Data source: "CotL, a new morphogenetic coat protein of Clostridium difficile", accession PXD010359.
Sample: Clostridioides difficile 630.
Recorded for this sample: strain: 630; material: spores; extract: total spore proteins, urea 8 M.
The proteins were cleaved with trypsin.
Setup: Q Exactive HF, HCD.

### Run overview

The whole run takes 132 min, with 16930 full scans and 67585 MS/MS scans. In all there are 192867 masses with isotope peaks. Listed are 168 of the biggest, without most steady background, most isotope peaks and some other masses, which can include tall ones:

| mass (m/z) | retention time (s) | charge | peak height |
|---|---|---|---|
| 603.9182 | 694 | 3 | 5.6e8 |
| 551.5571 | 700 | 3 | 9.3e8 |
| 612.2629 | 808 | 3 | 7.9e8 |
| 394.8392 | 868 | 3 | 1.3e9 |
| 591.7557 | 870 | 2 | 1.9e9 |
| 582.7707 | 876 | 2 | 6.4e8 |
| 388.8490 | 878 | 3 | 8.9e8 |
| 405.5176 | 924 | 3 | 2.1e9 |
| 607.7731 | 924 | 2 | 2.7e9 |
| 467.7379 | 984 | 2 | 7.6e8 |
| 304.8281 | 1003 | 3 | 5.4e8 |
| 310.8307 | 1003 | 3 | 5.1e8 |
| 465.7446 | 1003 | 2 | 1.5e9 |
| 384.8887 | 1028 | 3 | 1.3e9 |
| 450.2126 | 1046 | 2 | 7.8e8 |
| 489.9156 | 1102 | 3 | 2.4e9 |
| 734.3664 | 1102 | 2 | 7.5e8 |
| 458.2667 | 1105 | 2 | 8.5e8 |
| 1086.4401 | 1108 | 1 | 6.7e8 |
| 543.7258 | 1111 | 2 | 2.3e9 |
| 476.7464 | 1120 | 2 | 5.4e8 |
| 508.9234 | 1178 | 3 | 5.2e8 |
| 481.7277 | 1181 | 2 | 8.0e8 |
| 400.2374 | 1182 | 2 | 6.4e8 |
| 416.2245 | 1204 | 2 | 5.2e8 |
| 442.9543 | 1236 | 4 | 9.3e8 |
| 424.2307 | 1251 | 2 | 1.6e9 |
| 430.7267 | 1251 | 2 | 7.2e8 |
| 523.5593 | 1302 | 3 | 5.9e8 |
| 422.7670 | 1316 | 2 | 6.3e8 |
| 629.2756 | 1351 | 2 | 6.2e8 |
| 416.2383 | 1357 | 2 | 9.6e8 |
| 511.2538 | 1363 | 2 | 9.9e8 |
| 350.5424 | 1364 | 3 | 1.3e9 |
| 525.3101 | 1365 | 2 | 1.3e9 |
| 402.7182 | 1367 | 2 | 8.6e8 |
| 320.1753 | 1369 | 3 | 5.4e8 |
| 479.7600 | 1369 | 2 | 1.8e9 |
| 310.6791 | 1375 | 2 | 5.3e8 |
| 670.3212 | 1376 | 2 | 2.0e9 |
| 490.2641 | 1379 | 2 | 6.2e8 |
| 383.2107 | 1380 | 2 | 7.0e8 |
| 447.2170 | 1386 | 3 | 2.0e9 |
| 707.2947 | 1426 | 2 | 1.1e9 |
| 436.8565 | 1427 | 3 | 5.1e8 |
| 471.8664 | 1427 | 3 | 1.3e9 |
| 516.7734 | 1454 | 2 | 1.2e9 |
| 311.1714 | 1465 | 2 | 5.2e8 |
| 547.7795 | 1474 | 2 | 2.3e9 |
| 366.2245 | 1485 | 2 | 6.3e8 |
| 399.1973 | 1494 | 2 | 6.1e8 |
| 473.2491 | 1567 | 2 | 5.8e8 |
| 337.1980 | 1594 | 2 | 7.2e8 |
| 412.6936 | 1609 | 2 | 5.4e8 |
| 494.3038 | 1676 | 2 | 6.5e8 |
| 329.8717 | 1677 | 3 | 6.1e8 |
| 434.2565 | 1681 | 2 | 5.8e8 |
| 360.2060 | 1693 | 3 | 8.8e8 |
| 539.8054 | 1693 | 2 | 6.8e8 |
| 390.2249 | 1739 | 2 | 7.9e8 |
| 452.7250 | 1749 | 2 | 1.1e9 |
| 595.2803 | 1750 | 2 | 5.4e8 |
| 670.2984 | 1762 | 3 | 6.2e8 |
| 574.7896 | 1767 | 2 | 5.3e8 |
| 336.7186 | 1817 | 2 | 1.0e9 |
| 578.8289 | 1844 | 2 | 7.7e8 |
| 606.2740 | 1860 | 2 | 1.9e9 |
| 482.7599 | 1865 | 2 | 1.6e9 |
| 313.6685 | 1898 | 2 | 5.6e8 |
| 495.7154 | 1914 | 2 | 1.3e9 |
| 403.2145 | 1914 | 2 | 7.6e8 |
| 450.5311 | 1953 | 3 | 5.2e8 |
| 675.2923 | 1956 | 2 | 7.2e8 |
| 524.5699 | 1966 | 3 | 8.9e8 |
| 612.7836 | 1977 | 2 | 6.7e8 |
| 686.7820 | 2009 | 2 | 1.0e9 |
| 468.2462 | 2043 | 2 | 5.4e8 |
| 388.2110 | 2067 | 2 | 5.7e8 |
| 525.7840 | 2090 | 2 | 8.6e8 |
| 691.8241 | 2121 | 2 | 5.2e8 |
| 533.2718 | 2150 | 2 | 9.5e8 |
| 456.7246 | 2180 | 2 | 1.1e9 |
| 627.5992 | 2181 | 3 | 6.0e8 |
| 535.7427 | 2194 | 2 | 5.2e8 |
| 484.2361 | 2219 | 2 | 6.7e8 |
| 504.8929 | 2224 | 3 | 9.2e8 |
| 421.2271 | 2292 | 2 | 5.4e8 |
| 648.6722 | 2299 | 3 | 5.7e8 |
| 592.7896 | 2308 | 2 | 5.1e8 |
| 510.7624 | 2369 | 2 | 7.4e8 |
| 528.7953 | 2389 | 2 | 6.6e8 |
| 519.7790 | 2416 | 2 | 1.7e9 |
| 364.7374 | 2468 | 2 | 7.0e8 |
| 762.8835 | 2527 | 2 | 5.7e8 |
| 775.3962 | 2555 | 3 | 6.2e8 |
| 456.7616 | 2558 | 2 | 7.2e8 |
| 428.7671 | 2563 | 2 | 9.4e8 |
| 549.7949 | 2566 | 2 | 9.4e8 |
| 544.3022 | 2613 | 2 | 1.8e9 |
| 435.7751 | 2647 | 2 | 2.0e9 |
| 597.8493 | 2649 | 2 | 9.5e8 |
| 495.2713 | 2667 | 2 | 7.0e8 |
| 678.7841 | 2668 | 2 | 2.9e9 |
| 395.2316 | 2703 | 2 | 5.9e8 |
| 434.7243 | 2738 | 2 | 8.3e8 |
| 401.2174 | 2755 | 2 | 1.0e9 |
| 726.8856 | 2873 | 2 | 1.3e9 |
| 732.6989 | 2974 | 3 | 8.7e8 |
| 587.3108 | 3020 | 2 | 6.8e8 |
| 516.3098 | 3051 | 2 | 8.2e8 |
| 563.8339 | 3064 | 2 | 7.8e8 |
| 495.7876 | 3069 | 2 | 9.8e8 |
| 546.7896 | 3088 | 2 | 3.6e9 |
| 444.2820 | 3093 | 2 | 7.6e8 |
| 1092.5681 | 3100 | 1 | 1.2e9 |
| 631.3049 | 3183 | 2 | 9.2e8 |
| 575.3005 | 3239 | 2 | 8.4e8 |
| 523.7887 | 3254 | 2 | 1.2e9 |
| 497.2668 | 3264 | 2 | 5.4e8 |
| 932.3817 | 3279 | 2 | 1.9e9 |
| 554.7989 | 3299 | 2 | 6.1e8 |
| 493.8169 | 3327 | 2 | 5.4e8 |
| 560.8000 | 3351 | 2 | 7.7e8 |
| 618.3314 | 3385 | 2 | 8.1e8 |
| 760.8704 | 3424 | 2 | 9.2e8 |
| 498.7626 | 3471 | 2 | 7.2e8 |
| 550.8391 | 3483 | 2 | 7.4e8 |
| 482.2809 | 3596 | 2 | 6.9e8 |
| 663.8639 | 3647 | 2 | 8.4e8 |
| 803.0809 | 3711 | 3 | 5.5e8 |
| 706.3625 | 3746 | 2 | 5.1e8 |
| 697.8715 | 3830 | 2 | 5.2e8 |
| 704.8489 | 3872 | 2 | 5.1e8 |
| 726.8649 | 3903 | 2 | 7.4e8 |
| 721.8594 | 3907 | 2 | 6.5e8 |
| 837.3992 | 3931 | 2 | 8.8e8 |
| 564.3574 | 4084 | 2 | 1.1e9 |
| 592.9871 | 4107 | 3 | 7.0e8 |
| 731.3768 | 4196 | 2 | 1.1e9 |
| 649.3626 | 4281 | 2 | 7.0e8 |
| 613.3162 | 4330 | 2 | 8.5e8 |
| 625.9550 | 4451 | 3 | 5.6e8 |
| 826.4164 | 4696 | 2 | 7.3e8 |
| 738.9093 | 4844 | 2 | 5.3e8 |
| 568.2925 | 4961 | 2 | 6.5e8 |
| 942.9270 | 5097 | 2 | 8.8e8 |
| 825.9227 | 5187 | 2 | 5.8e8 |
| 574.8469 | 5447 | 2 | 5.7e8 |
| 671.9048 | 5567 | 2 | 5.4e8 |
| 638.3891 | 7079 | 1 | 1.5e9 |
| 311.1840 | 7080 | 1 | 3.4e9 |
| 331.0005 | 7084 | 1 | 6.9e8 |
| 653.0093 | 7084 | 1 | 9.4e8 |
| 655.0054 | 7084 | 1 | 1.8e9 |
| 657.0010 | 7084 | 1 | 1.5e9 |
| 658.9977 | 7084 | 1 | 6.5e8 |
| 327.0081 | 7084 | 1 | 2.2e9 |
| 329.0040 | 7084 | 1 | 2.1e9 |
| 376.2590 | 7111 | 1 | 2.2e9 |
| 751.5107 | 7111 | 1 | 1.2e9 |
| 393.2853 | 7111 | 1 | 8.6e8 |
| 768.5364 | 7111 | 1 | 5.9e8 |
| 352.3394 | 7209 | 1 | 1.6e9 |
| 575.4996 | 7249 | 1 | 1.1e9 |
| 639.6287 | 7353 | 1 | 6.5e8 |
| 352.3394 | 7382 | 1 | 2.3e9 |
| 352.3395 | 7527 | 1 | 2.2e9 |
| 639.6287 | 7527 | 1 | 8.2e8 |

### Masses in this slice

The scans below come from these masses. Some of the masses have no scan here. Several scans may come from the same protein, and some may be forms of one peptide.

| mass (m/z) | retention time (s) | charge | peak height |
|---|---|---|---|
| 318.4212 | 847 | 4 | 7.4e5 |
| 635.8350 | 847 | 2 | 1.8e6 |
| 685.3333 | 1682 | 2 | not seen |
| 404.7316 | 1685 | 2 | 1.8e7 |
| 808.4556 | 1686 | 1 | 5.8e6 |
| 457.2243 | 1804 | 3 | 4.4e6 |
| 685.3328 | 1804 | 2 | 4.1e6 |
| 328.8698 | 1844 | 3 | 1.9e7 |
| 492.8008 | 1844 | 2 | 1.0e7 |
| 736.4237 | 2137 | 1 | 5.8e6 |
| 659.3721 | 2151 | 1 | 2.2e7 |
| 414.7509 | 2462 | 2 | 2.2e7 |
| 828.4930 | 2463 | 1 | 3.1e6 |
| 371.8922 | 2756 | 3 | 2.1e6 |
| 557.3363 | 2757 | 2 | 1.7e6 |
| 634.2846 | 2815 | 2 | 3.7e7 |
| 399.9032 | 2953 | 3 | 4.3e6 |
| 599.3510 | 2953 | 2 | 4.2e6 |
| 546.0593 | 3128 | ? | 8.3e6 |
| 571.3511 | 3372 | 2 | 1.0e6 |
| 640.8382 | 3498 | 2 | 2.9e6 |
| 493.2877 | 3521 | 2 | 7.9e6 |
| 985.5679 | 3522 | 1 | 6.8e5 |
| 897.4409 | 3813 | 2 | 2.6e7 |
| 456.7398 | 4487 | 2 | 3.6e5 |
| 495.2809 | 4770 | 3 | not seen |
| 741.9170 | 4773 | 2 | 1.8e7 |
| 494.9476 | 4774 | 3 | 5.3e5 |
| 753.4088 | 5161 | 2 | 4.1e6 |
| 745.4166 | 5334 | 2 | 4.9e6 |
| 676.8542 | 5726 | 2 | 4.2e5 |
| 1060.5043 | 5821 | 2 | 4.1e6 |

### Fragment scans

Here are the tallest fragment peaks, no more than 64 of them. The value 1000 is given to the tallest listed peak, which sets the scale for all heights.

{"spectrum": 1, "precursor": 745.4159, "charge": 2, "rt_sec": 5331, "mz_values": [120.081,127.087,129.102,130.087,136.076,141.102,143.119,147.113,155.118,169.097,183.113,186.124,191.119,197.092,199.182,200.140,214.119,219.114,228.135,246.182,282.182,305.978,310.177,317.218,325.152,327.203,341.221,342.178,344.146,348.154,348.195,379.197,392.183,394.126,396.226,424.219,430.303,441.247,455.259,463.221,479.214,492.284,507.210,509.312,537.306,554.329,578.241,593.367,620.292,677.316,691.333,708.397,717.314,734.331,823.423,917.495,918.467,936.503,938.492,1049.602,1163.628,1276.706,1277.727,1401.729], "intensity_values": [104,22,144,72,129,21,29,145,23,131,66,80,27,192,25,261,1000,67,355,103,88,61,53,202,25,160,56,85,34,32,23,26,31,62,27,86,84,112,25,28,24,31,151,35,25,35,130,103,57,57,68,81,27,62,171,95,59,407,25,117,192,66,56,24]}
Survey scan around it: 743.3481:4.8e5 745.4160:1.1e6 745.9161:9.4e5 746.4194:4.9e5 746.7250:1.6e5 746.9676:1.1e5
Candidate sequences: {"VNINIIDDYIAVK": "99%"}
Peak annotations:
147.11  y1 +K
246.18  y2 +V
317.22  y3 +A
430.30  y4 +I
593.37  y5 +Y
708.40  y6 +D
823.42  y7 +D
936.50  y8 +I
1163.63  y10 +NI
1276.71  y11 +I
214.12  b2 +VN
327.20  b3 +I
441.25  b4 +N
554.33  b5 +I
129.10  y1-H2O
130.09  y1-NH3
197.09  b2-NH3
310.18  b3-NH3
424.22  b4-NH3
537.31  b5-NH3
186.12  a2
200.14  internal-NI-CO
228.14  internal-NI
341.22  internal-INI
342.18  internal-NIN
344.15  internal-IDD
348.20  internal-YIA
392.18  internal-DYI
394.13  internal-DDY
455.26  internal-NINI
463.22  internal-DYIA
507.21  internal-IDDY
136.08  immonium Y

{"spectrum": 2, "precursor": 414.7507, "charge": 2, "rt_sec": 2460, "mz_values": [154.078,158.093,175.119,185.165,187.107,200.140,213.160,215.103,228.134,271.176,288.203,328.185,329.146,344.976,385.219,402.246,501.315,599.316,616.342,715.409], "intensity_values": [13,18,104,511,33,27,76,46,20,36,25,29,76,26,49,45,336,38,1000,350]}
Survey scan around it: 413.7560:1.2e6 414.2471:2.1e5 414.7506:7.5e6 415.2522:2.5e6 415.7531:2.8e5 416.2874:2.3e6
Candidate sequences: {"IVDVNIR": "99%"}
Peak annotations:
175.12  y1 +R
288.20  y2 +I
402.25  y3 +N
501.32  y4 +V
616.34  y5 +D
715.41  y6 +V
213.16  b2 +IV
328.19  b3 +D
158.09  y1-NH3
271.18  y2-NH3
385.22  y3-NH3
599.32  y5-NH3
185.17  a2
187.11  internal-VD-CO
200.14  internal-NI-CO
215.10  internal-VD
228.13  internal-NI
329.15  internal-DVN

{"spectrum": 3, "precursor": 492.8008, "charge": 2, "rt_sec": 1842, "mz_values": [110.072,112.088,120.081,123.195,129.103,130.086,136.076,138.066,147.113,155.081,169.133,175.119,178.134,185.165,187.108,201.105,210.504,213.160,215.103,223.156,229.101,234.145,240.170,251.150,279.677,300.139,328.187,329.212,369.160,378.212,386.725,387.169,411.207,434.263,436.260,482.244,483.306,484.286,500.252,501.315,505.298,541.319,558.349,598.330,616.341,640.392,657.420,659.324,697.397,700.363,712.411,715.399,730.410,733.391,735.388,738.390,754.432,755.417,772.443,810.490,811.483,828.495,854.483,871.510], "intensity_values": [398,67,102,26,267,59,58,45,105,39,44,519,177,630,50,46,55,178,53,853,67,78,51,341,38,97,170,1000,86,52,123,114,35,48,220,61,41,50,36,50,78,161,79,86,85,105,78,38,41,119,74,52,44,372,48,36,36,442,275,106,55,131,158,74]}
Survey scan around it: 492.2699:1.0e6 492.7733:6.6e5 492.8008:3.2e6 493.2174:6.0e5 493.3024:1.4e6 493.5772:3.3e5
Relative to scan 2, the neutral mass is about 156.10 Da heavier. Shared peaks include scan 2's b2, b3 and y1. Moved by the same mass: scan 2's y3 to 558.35 (y4 here), y4 to 657.42 (y5 here), y5 to 772.44 (y6 here), y6 to 871.51 (y7 here).
Candidate sequences: {"IVDVNIRR": "99%"}
Peak annotations:
175.12  y1 +R
558.35  y4 +NIR
279.68  y4++
657.42  y5 +V
329.21  y5++
772.44  y6 +D
386.73  y6++
871.51  y7 +V
436.26  y7++
213.16  b2 +IV
328.19  b3 +D
810.49  b7
541.32  y4-NH3
640.39  y5-NH3
754.43  y6-H2O
755.42  y6-NH3
378.21  y6-NH3++
854.48  y7-NH3
185.17  a2
484.29  parent-NH3++
187.11  internal-VD-CO
215.10  internal-VD
483.31  internal-VNIR
112.09  immonium R-NH3

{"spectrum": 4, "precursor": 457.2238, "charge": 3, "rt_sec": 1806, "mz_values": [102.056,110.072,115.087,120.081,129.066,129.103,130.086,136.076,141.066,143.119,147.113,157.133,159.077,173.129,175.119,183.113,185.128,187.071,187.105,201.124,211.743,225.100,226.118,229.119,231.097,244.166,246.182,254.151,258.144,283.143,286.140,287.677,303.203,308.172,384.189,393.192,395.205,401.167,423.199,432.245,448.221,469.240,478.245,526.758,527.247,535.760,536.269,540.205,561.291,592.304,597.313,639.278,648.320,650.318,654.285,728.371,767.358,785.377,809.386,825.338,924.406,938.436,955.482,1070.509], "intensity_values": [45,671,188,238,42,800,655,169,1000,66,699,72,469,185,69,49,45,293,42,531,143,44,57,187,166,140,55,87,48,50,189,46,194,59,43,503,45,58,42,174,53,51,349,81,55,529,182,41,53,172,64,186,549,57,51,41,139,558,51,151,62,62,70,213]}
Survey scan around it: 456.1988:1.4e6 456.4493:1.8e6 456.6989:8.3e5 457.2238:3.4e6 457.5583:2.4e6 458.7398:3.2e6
Candidate sequences: {"ADIDGLHSEEGVK": "99%"}
Peak annotations:
147.11  y1 +K
246.18  y2 +V
303.20  y3 +G
432.25  y4 +E
561.29  y5 +E
648.32  y6 +S
785.38  y7 +H
393.19  y7++
955.48  y9 +GL
478.25  y9++
1070.51  y10 +D
535.76  y10++
592.30  y11++ +I
395.21  y11+++
187.07  b2 +AD
809.39  b8
938.44  b9 +E
129.10  y1-H2O
130.09  y1-NH3
767.36  y7-H2O
384.19  y7-H2O++
469.24  y9-H2O++
526.76  y10-H2O++
527.25  y10-NH3++
159.08  a2
201.12  internal-DI-CO
225.10  internal-HS
229.12  internal-DI
286.14  internal-IDG
308.17  internal-GLH
401.17  internal-DIDG
423.20  internal-DGLH
102.06  immonium E
110.07  immonium H

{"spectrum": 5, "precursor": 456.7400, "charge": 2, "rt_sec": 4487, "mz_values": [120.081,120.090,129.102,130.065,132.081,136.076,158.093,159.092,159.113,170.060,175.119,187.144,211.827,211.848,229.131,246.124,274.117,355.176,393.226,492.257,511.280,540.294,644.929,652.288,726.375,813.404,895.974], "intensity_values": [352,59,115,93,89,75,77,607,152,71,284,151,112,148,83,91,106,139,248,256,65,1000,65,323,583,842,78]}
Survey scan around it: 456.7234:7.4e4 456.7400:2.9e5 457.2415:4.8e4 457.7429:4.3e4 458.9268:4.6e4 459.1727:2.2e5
Candidate sequences: {"VSWFFAR": "99%"}
Peak annotations:
175.12  y1 +R
393.23  y3 +FA
540.29  y4 +F
726.38  y5 +W
813.40  y6 +S
158.09  y1-NH3
229.13  y2-NH3
355.18  b3-H2O
159.11  a2
246.12  internal-SW-CO
274.12  internal-SW
120.08  immonium F
159.09  immonium W

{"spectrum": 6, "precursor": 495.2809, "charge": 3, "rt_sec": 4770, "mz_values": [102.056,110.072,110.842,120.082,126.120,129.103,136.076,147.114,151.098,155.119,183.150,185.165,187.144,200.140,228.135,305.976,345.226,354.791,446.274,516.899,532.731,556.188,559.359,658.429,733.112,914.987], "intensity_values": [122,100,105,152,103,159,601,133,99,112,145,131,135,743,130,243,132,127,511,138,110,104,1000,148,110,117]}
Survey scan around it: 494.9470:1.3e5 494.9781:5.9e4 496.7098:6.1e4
Candidate sequences: {"NISPIDNAVLTIGR with an M+1 precursor": "90%"}
Peak annotations:
345.23  y3 +IGR
446.27  y4 +T
559.36  y5 +L
658.43  y6 +V
228.14  b2 +NI
200.14  a2

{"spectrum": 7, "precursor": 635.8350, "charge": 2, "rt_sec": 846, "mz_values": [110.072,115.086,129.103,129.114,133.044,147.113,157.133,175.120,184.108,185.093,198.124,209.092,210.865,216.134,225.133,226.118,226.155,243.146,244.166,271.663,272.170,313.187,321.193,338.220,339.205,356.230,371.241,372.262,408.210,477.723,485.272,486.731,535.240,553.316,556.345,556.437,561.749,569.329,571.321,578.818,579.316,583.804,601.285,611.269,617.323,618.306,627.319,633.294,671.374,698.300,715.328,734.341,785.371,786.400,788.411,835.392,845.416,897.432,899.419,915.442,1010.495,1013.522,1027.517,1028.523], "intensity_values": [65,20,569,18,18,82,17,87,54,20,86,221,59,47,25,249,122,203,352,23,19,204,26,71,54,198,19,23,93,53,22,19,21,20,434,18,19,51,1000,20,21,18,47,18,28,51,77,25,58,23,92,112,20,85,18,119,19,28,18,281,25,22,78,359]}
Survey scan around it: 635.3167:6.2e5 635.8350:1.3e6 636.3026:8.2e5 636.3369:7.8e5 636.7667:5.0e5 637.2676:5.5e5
Candidate sequences: {"NKIEDDPSKPK": "99%"}
Peak annotations:
147.11  y1 +K
244.17  y2 +P
372.26  y3 +K
556.35  y5 +PS
671.37  y6 +D
786.40  y7 +D
915.44  y8 +E
1028.52  y9 +I
578.82  y10++ +K
243.15  b2 +NK
356.23  b3 +I
485.27  b4 +E
715.33  b6 +DD
899.42  b8 +PS
1027.52  b9 +K
129.10  y1-H2O
226.16  y2-H2O
897.43  y8-H2O
225.13  b2-H2O
226.12  b2-NH3
338.22  b3-H2O
339.21  b3-NH3
698.30  b6-NH3
627.32  parent-NH3++
185.09  internal-PS
198.12  internal-SK-H2O
216.13  internal-SK
313.19  internal-PSK
579.32  y10++ iso1

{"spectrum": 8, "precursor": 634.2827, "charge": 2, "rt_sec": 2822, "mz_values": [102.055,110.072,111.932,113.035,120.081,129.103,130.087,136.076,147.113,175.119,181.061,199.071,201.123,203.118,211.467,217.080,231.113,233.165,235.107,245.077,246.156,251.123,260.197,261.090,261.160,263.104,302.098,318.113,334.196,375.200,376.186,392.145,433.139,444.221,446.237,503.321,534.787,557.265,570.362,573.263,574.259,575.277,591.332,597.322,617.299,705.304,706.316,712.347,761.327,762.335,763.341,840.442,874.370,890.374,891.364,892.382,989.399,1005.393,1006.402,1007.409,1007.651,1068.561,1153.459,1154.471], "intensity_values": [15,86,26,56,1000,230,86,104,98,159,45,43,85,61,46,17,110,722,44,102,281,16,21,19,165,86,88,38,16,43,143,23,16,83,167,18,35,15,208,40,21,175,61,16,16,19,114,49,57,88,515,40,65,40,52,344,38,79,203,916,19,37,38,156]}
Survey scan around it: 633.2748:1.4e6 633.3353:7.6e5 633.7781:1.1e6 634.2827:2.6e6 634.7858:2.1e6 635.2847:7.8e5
Candidate sequences: no peptide assigned

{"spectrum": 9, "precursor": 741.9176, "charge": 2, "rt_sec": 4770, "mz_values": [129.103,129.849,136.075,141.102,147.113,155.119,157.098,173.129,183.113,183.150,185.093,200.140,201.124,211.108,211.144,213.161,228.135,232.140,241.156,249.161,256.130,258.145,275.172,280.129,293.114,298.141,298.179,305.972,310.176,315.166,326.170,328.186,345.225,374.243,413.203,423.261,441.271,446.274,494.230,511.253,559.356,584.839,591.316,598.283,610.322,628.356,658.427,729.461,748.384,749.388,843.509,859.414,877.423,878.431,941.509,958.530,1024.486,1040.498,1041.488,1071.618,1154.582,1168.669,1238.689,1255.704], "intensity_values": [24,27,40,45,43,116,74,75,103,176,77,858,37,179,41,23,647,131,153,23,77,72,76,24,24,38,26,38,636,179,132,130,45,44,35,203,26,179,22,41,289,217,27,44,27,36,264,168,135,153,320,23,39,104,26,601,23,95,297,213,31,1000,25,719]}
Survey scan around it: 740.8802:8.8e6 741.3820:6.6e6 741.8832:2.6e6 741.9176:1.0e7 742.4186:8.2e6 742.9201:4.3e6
Candidate sequences: {"NISPIDNAVLTIGR": "99%"}
Peak annotations:
232.14  y2 +GR
345.23  y3 +I
446.27  y4 +T
559.36  y5 +L
658.43  y6 +V
729.46  y7 +A
843.51  y8 +N
958.53  y9 +D
1071.62  y10 +I
1168.67  y11 +P
584.84  y11++
1255.70  y12 +S
628.36  y12++
228.14  b2 +NI
315.17  b3 +S
941.51  y9-NH3
1238.69  y12-NH3
211.11  b2-NH3
298.14  b3-NH3
200.14  a2
157.10  internal-SP-CO
173.13  internal-IS-CO
183.11  internal-IS-H2O
183.15  internal-PI-CO
185.09  internal-SP
201.12  internal-IS
211.14  internal-PI
213.16  internal-VL
298.18  internal-ISP
326.17  internal-PID
413.20  internal-SPID
511.25  internal-PIDNA
610.32  internal-PIDNAV

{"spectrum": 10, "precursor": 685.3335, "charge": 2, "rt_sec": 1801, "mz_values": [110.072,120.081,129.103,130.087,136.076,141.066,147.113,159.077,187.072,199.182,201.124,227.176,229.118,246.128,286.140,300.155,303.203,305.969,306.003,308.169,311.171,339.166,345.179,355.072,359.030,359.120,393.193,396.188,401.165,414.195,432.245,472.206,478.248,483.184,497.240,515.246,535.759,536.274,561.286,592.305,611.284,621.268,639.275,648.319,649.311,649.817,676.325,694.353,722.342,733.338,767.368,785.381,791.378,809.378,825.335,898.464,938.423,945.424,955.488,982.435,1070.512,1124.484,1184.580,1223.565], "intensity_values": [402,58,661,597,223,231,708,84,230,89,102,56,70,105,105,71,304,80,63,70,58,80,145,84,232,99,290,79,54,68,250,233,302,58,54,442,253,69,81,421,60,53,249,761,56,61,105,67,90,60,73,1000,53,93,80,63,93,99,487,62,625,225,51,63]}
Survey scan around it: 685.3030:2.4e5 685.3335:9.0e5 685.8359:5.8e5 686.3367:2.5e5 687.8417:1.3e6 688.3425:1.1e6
Same neutral mass as scan 4, in a different charge state and at about the same time. The peaks in common include that scan's y6, y7, y7++, y9, y9++, y10, y10++ and y11++.
Candidate sequences: {"ADIDGLHSEEGVK": "99%"}
Peak annotations:
147.11  y1 +K
303.20  y3 +GV
432.25  y4 +E
561.29  y5 +E
648.32  y6 +S
785.38  y7 +H
393.19  y7++
898.46  y8 +L
955.49  y9 +G
478.25  y9++
1070.51  y10 +D
535.76  y10++
592.31  y11++ +I
649.82  y12++ +D
187.07  b2 +AD
300.16  b3 +I
472.21  b5 +DG
722.34  b7 +LH
809.38  b8 +S
938.42  b9 +E
1124.48  b11 +EG
1223.57  b12 +V
129.10  y1-H2O
130.09  y1-NH3
767.37  y7-H2O
791.38  b8-H2O
396.19  b8-H2O++
159.08  a2
694.35  a7
676.33  parent-H2O++
201.12  internal-DI-CO
229.12  internal-DI
286.14  internal-IDG
308.17  internal-GLH
401.17  internal-DIDG
483.18  internal-HSEE
110.07  immonium H

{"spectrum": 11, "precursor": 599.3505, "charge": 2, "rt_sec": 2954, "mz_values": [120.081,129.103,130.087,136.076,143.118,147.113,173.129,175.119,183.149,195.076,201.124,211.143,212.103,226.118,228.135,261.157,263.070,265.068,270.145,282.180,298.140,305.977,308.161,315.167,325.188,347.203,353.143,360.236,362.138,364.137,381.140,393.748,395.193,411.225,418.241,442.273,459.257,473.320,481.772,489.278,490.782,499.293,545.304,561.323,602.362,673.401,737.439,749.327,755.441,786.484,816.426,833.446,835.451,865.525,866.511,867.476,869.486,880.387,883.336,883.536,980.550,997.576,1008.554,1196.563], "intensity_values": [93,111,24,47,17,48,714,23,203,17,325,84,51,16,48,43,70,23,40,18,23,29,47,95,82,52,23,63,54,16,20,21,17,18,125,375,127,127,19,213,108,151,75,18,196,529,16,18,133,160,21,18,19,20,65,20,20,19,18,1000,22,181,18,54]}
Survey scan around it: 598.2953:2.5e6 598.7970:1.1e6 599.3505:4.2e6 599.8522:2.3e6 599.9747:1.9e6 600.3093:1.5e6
Candidate sequences: {"SLNPIAEIGRK": "99%"}
Peak annotations:
147.11  y1 +K
360.24  y3 +GR
473.32  y4 +I
602.36  y5 +E
673.40  y6 +A
786.48  y7 +I
393.75  y7++
883.54  y8 +P
442.27  y8++
997.58  y9 +N
499.29  y9++
201.12  b2 +SL
315.17  b3 +N
129.10  y1-H2O
130.09  y1-NH3
865.53  y8-H2O
866.51  y8-NH3
980.55  y9-NH3
490.78  y9-NH3++
298.14  b3-NH3
395.19  b4-NH3
173.13  a2
183.15  internal-PI-CO
211.14  internal-PI
212.10  internal-NP
228.14  internal-LN
282.18  internal-PIA
325.19  internal-LNP
411.23  internal-PIAE

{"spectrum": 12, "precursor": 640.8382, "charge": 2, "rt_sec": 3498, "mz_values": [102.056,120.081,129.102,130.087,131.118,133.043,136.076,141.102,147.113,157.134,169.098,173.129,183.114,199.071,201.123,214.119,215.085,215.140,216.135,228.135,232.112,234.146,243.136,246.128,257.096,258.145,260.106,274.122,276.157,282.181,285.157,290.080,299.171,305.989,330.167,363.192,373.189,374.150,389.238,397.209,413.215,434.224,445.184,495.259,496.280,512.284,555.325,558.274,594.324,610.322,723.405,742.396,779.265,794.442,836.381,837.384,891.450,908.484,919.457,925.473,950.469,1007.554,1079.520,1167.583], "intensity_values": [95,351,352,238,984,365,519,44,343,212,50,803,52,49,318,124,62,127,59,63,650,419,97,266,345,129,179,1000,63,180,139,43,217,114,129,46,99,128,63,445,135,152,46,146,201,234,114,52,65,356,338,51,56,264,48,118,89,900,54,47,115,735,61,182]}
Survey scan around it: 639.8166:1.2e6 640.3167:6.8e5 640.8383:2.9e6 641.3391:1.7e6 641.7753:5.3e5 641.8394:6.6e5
Candidate sequences: {"IC(cam)VNALNVYSK": "99%"}
Peak annotations:
147.11  y1 +K
234.15  y2 +S
397.21  y3 +Y
496.28  y4 +V
610.32  y5 +N
723.41  y6 +L
794.44  y7 +A
908.48  y8 +N
1007.55  y9 +V
1167.58  y10 +C(cam)
274.12  b2 +IC(cam)
373.19  b3 +V
558.27  b5 +NA
129.10  y1-H2O
130.09  y1-NH3
216.14  y2-H2O
246.13  a2
214.12  internal-VN
228.14  internal-LN
232.11  internal-C(cam)V-CO
260.11  internal-C(cam)V
285.16  internal-VNA
299.17  internal-NAL
374.15  internal-C(cam)VN
413.22  internal-NALN
445.18  internal-C(cam)VNA
133.04  immonium C(cam)
136.08  immonium Y

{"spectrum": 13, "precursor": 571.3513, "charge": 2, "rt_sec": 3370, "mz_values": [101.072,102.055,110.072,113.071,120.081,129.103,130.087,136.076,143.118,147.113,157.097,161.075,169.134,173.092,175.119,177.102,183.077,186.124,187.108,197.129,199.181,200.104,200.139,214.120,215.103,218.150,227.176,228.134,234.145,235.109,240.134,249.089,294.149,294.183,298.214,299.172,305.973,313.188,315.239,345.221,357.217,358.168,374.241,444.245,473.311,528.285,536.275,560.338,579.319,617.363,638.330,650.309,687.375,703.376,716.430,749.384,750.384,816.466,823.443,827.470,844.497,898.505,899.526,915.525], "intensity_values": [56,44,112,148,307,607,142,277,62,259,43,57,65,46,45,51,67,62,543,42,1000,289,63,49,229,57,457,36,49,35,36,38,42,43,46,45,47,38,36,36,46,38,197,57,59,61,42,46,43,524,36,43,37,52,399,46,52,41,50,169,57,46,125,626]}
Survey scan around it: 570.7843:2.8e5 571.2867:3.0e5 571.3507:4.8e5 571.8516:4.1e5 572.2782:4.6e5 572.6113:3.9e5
Candidate sequences: {"LIAQVGSVNLK": "99%"}
Peak annotations:
147.11  y1 +K
374.24  y3 +NL
473.31  y4 +V
560.34  y5 +S
617.36  y6 +G
716.43  y7 +V
844.50  y8 +Q
915.53  y9 +A
227.18  b2 +LI
298.21  b3 +A
129.10  y1-H2O
130.09  y1-NH3
357.22  y3-NH3
827.47  y8-NH3
898.51  y9-NH3
199.18  a2
157.10  internal-VG
186.12  internal-VN-CO
187.11  internal-SV
200.10  internal-AQ
200.14  internal-QV-CO
214.12  internal-VN
228.13  internal-QV
299.17  internal-AQV
313.19  internal-IAQ
101.07  immonium Q

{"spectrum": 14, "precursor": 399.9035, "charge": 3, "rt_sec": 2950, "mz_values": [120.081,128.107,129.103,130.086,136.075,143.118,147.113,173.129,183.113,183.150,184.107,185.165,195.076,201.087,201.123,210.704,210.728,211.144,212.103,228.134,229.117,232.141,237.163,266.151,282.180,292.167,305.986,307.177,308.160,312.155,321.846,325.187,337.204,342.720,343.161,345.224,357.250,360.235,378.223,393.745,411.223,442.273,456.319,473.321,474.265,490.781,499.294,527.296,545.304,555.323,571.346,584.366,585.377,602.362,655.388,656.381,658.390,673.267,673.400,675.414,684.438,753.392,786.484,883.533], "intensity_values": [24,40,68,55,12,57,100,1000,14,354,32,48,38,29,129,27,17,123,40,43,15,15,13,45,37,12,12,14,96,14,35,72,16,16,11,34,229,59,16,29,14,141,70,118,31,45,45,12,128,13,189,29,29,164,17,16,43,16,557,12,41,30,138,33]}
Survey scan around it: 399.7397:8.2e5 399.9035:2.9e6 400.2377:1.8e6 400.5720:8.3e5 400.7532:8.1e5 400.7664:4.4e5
Same neutral mass as scan 11, at another charge and at about the same time. The peaks in common include that scan's y4, y5, y6, y7, y7++, y8, y8++ and y9++.
Candidate sequences: {"SLNPIAEIGRK": "99%"}
Peak annotations:
147.11  y1 +K
360.24  y3 +GR
473.32  y4 +I
237.16  y4++
602.36  y5 +E
673.40  y6 +A
337.20  y6++
786.48  y7 +I
393.75  y7++
883.53  y8 +P
442.27  y8++
499.29  y9++ +N
201.12  b2 +SL
129.10  y1-H2O
130.09  y1-NH3
655.39  y6-H2O
490.78  y9-NH3++
183.11  b2-H2O
173.13  a2
183.15  internal-PI-CO
184.11  internal-NP-CO
201.09  internal-AE
211.14  internal-PI
212.10  internal-NP
228.13  internal-LN
282.18  internal-PIA
325.19  internal-LNP
411.22  internal-PIAE

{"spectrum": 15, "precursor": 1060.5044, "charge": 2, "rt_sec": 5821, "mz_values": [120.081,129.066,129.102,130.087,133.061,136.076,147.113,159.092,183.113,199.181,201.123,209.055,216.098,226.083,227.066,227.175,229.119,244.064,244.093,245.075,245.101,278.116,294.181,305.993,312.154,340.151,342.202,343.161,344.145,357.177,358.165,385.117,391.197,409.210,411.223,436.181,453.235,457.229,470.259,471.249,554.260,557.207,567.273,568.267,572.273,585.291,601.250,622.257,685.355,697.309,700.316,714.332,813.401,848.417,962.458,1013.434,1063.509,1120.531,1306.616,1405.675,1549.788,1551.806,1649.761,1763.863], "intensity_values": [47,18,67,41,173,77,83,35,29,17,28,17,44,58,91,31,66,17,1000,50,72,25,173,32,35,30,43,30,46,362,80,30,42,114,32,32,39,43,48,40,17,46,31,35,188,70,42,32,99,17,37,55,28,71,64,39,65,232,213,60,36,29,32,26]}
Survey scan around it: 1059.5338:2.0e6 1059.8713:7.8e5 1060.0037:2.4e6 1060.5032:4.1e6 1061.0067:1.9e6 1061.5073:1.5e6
Candidate sequences: {"DQILDEVWGTNYLYDFK with an M+1 precursor": "99%"}
Peak annotations:
147.11  y1 +K
294.18  y2 +F
409.21  y3 +D
572.27  y4 +Y
685.36  y5 +L
848.42  y6 +Y
962.46  y7 +N
1063.51  y8 +T
1120.53  y9 +G
1306.62  y10 +W
1405.68  y11 +V
1649.76  y13 +DE
244.09  b2 +DQ
357.18  b3 +I
470.26  b4 +L
585.29  b5 +D
714.33  b6 +E
813.40  b7 +V
129.10  y1-H2O
130.09  y1-NH3
391.20  y3-H2O
554.26  y4-H2O
226.08  b2-H2O
227.07  b2-NH3
340.15  b3-NH3
453.24  b4-NH3
567.27  b5-H2O
568.27  b5-NH3
697.31  b6-NH3
216.10  a2
199.18  internal-IL-CO
201.12  internal-LD-CO
227.18  internal-IL
229.12  internal-LD
245.08  internal-DE
278.12  internal-NY
342.20  internal-ILD
344.15  internal-DEV
436.18  internal-GTNY
457.23  internal-LDEV
120.08  immonium F
136.08  immonium Y
159.09  immonium W

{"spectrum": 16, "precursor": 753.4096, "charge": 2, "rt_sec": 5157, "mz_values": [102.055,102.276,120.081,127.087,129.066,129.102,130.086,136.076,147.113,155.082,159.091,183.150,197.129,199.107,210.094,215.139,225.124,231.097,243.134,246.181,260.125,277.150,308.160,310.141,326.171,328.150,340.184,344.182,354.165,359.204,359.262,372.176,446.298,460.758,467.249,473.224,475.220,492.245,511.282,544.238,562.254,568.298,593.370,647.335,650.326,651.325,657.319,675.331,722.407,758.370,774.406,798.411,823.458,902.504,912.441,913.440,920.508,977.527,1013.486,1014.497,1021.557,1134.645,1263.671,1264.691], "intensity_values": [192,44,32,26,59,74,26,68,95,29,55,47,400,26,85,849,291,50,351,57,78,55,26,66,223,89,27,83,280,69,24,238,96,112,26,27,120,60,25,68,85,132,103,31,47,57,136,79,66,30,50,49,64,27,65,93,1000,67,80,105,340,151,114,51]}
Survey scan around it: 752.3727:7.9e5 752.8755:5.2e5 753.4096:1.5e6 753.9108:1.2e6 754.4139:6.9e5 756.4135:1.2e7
Candidate sequences: {"EIELTPTEFSIVK": "99%"}
Peak annotations:
147.11  y1 +K
246.18  y2 +V
359.26  y3 +I
446.30  y4 +S
593.37  y5 +F
722.41  y6 +E
823.46  y7 +T
920.51  y8 +P
460.76  y8++
1021.56  y9 +T
511.28  y9++
1134.65  y10 +L
243.13  b2 +EI
372.18  b3 +E
129.10  y1-H2O
130.09  y1-NH3
902.50  y8-H2O
225.12  b2-H2O
354.17  b3-H2O
467.25  b4-H2O
568.30  b5-H2O
102.06  a1
215.14  a2
344.18  a3
199.11  internal-TP
231.10  internal-TE
310.14  internal-PTE-H2O
328.15  internal-PTE
475.22  internal-PTEF
562.25  internal-PTEFS
675.33  internal-PTEFSI
120.08  immonium F

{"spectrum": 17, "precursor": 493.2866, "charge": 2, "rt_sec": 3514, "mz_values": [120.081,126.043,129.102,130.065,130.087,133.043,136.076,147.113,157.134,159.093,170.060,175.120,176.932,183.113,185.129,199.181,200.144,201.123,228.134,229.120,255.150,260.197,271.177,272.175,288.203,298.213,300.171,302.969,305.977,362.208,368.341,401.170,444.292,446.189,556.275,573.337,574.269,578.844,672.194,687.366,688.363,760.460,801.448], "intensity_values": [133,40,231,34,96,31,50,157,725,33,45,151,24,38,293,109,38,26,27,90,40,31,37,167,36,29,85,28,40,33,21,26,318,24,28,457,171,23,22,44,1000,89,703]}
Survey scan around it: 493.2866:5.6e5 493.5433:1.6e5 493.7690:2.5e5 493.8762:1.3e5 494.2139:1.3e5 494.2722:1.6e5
Candidate sequences: {"ALIDEGVLR": "99%"}
Peak annotations:
175.12  y1 +R
288.20  y2 +L
444.29  y4 +GV
573.34  y5 +E
688.36  y6 +D
801.45  y7 +I
185.13  b2 +AL
298.21  b3 +I
271.18  y2-NH3
157.13  a2
201.12  internal-ID-CO
229.12  internal-ID
401.17  internal-DEGV

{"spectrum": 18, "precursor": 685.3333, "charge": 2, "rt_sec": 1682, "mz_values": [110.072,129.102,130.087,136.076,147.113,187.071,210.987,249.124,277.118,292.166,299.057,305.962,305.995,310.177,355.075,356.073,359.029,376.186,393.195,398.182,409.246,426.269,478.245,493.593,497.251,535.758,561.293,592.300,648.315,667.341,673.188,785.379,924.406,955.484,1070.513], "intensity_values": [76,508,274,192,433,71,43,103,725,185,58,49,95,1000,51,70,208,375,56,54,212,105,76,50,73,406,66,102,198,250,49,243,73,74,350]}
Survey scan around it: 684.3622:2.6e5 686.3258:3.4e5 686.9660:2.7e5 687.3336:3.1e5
The same precursor as scan 10, but 2 min earlier. Recurring here: scan 10's y6, y7, y7++, y9, y9++, y10, y10++ and y11++.
Candidate sequences: {"ADIDGLHSEEGVK": "99%"}
Peak annotations:
147.11  y1 +K
561.29  y5
648.32  y6 +S
785.38  y7 +H
393.20  y7++
955.48  y9 +GL
478.25  y9++
1070.51  y10 +D
535.76  y10++
592.30  y11++ +I
187.07  b2 +AD
129.10  y1-H2O
130.09  y1-NH3
110.07  immonium H

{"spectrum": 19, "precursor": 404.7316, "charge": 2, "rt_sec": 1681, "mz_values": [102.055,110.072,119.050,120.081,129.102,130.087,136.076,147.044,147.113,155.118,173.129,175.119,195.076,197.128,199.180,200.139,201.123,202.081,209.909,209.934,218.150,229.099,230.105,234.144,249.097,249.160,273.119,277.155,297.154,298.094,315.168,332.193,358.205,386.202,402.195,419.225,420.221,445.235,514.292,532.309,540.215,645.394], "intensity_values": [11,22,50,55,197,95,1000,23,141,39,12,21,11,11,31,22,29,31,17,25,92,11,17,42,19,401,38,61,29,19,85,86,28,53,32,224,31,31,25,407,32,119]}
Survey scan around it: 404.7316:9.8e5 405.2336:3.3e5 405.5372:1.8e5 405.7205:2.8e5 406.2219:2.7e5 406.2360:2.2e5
Candidate sequences: {"YLISNAK": "99%"}
Peak annotations:
147.11  y1 +K
218.15  y2 +A
332.19  y3 +N
419.23  y4 +S
532.31  y5 +I
645.39  y6 +L
277.16  b2 +YL
129.10  y1-H2O
130.09  y1-NH3
200.14  y2-H2O
201.12  y2-NH3
315.17  y3-NH3
402.20  y4-NH3
249.16  a2
202.08  internal-SN
273.12  internal-SNA
386.20  internal-ISNA
136.08  immonium Y

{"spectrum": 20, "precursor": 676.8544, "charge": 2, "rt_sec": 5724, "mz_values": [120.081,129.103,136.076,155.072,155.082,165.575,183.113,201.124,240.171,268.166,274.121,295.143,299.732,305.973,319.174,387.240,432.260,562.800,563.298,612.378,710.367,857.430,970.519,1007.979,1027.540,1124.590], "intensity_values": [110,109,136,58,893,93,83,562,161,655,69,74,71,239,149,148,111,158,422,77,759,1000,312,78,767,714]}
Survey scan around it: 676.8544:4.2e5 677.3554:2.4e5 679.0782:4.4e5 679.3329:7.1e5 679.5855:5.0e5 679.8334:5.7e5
Candidate sequences: {"EVPGLFFMLGSR": "99%"}
Peak annotations:
319.17  y3 +GSR
432.26  y4 +L
563.30  y5 +M
710.37  y6 +F
857.43  y7 +F
970.52  y8 +L
1027.54  y9 +G
1124.59  y10 +P
562.80  y10++
201.12  a2
155.08  internal-PG
268.17  internal-PGL
295.14  internal-FF
120.08  immonium F

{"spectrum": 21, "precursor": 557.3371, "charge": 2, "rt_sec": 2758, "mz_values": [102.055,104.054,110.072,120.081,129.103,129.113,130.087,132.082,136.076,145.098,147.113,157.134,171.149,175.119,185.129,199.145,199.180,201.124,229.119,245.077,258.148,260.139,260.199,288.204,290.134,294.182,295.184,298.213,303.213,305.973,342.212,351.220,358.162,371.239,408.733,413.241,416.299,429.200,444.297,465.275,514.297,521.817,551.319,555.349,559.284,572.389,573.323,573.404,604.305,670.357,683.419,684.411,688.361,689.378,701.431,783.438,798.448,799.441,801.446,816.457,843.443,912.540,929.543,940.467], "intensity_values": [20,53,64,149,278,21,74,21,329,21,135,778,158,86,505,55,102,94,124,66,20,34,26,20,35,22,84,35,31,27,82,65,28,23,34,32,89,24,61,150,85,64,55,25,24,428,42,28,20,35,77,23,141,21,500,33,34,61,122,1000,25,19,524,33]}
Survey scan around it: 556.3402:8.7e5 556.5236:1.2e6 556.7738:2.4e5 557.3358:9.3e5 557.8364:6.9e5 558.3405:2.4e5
Relative to scan 17, the neutral mass is about 128.10 Da heavier. Recurring here: that scan's b2 and b3. Shifted by that mass: scan 17's y1 to 303.21 (y2 here), y2 to 416.30 (y3 here), y4 to 572.39 (y5 here), y5 to 701.43 (y6 here), y6 to 816.46 (y7 here).
Candidate sequences: {"ALIDEGVLRK": "99%"}
Peak annotations:
147.11  y1 +K
303.21  y2 +R
416.30  y3 +L
572.39  y5 +GV
701.43  y6 +E
351.22  y6++
816.46  y7 +D
408.73  y7++
929.54  y8 +I
465.28  y8++
521.82  y9++ +L
185.13  b2 +AL
298.21  b3 +I
413.24  b4 +D
129.10  y1-H2O
130.09  y1-NH3
683.42  y6-H2O
684.41  y6-NH3
342.21  y6-H2O++
798.45  y7-H2O
157.13  a2
201.12  internal-ID-CO
229.12  internal-ID
245.08  internal-DE
358.16  internal-IDE
102.06  immonium E
129.11  immonium R

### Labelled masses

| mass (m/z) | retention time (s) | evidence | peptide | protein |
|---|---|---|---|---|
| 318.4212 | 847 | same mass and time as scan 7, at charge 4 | NKIEDDPSKPK | Stage 0 sporulation protein A homolog (Q186Z2) |
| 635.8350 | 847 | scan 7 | NKIEDDPSKPK | Stage 0 sporulation protein A homolog (Q186Z2) |
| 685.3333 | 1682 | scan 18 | ADIDGLHSEEGVK | Peptidase, M20D family (Q17ZW3) |
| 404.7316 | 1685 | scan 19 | YLISNAK | Stage 0 sporulation protein A homolog (Q186Z2) |
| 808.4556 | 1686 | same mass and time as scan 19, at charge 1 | YLISNAK | Stage 0 sporulation protein A homolog (Q186Z2) |
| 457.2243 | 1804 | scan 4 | ADIDGLHSEEGVK | Peptidase, M20D family (Q17ZW3) |
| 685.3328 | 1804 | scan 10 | ADIDGLHSEEGVK | Peptidase, M20D family (Q17ZW3) |
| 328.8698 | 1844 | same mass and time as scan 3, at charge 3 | IVDVNIRR | Stage 0 sporulation protein A homolog (Q186Z2) |
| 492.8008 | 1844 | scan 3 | IVDVNIRR | Stage 0 sporulation protein A homolog (Q186Z2) |
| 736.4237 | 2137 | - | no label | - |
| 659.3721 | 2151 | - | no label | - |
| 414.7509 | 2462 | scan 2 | IVDVNIR | Stage 0 sporulation protein A homolog (Q186Z2) |
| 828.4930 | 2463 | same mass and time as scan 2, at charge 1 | IVDVNIR | Stage 0 sporulation protein A homolog (Q186Z2) |
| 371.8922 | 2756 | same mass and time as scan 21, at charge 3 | ALIDEGVLRK | Peptidase, M20D family (Q17ZW3) |
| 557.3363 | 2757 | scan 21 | ALIDEGVLRK | Peptidase, M20D family (Q17ZW3) |
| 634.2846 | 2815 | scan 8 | no label | - |
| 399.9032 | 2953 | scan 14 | SLNPIAEIGRK | Peptidase, M20D family (Q17ZW3) |
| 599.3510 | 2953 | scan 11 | SLNPIAEIGRK | Peptidase, M20D family (Q17ZW3) |
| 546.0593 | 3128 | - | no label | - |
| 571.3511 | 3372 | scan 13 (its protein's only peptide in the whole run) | LIAQVGSVNLK | nanA (rests on one peptide) |
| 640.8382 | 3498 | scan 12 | IC(cam)VNALNVYSK | Peptidase, M20D family (Q17ZW3) |
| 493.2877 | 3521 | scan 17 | ALIDEGVLR | Peptidase, M20D family (Q17ZW3) |
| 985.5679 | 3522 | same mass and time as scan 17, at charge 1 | ALIDEGVLR | Peptidase, M20D family (Q17ZW3) |
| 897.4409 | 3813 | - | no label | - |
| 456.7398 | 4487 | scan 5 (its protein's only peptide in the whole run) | VSWFFAR | acoA (rests on one peptide) |
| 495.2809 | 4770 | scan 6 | NISPIDNAVLTIGR with an M+1 precursor | Peptidase, M20D family (Q17ZW3) |
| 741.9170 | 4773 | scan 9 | NISPIDNAVLTIGR | Peptidase, M20D family (Q17ZW3) |
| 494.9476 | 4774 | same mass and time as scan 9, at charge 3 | NISPIDNAVLTIGR | Peptidase, M20D family (Q17ZW3) |
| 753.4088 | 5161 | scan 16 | EIELTPTEFSIVK | Stage 0 sporulation protein A homolog (Q186Z2) |
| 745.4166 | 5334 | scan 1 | VNINIIDDYIAVK | Peptidase, M20D family (Q17ZW3) |
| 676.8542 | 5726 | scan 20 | EVPGLFFMLGSR | Peptidase, M20D family (Q17ZW3) |
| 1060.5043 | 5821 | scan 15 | DQILDEVWGTNYLYDFK with an M+1 precursor | Stage 0 sporulation protein A homolog (Q186Z2) |

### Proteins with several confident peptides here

- Scans 1, 4, 6, 9, 10, 11, 12, 14, 17, 18, 20 and 21: 8 peptides of Peptidase, M20D family (CD630_32210, Q17ZW3). These scans cover residues 17-27, 71-83, 129-138, 210-223, 273-285, 321-332 and 353-363 of its 372 residues.
- Scans 2, 3, 7, 15, 16 and 19: 6 peptides of Stage 0 sporulation protein A homolog (CD630_17820, Q186Z2). These scans cover residues 166-185, 191-215 and 218-228 of its 244 residues.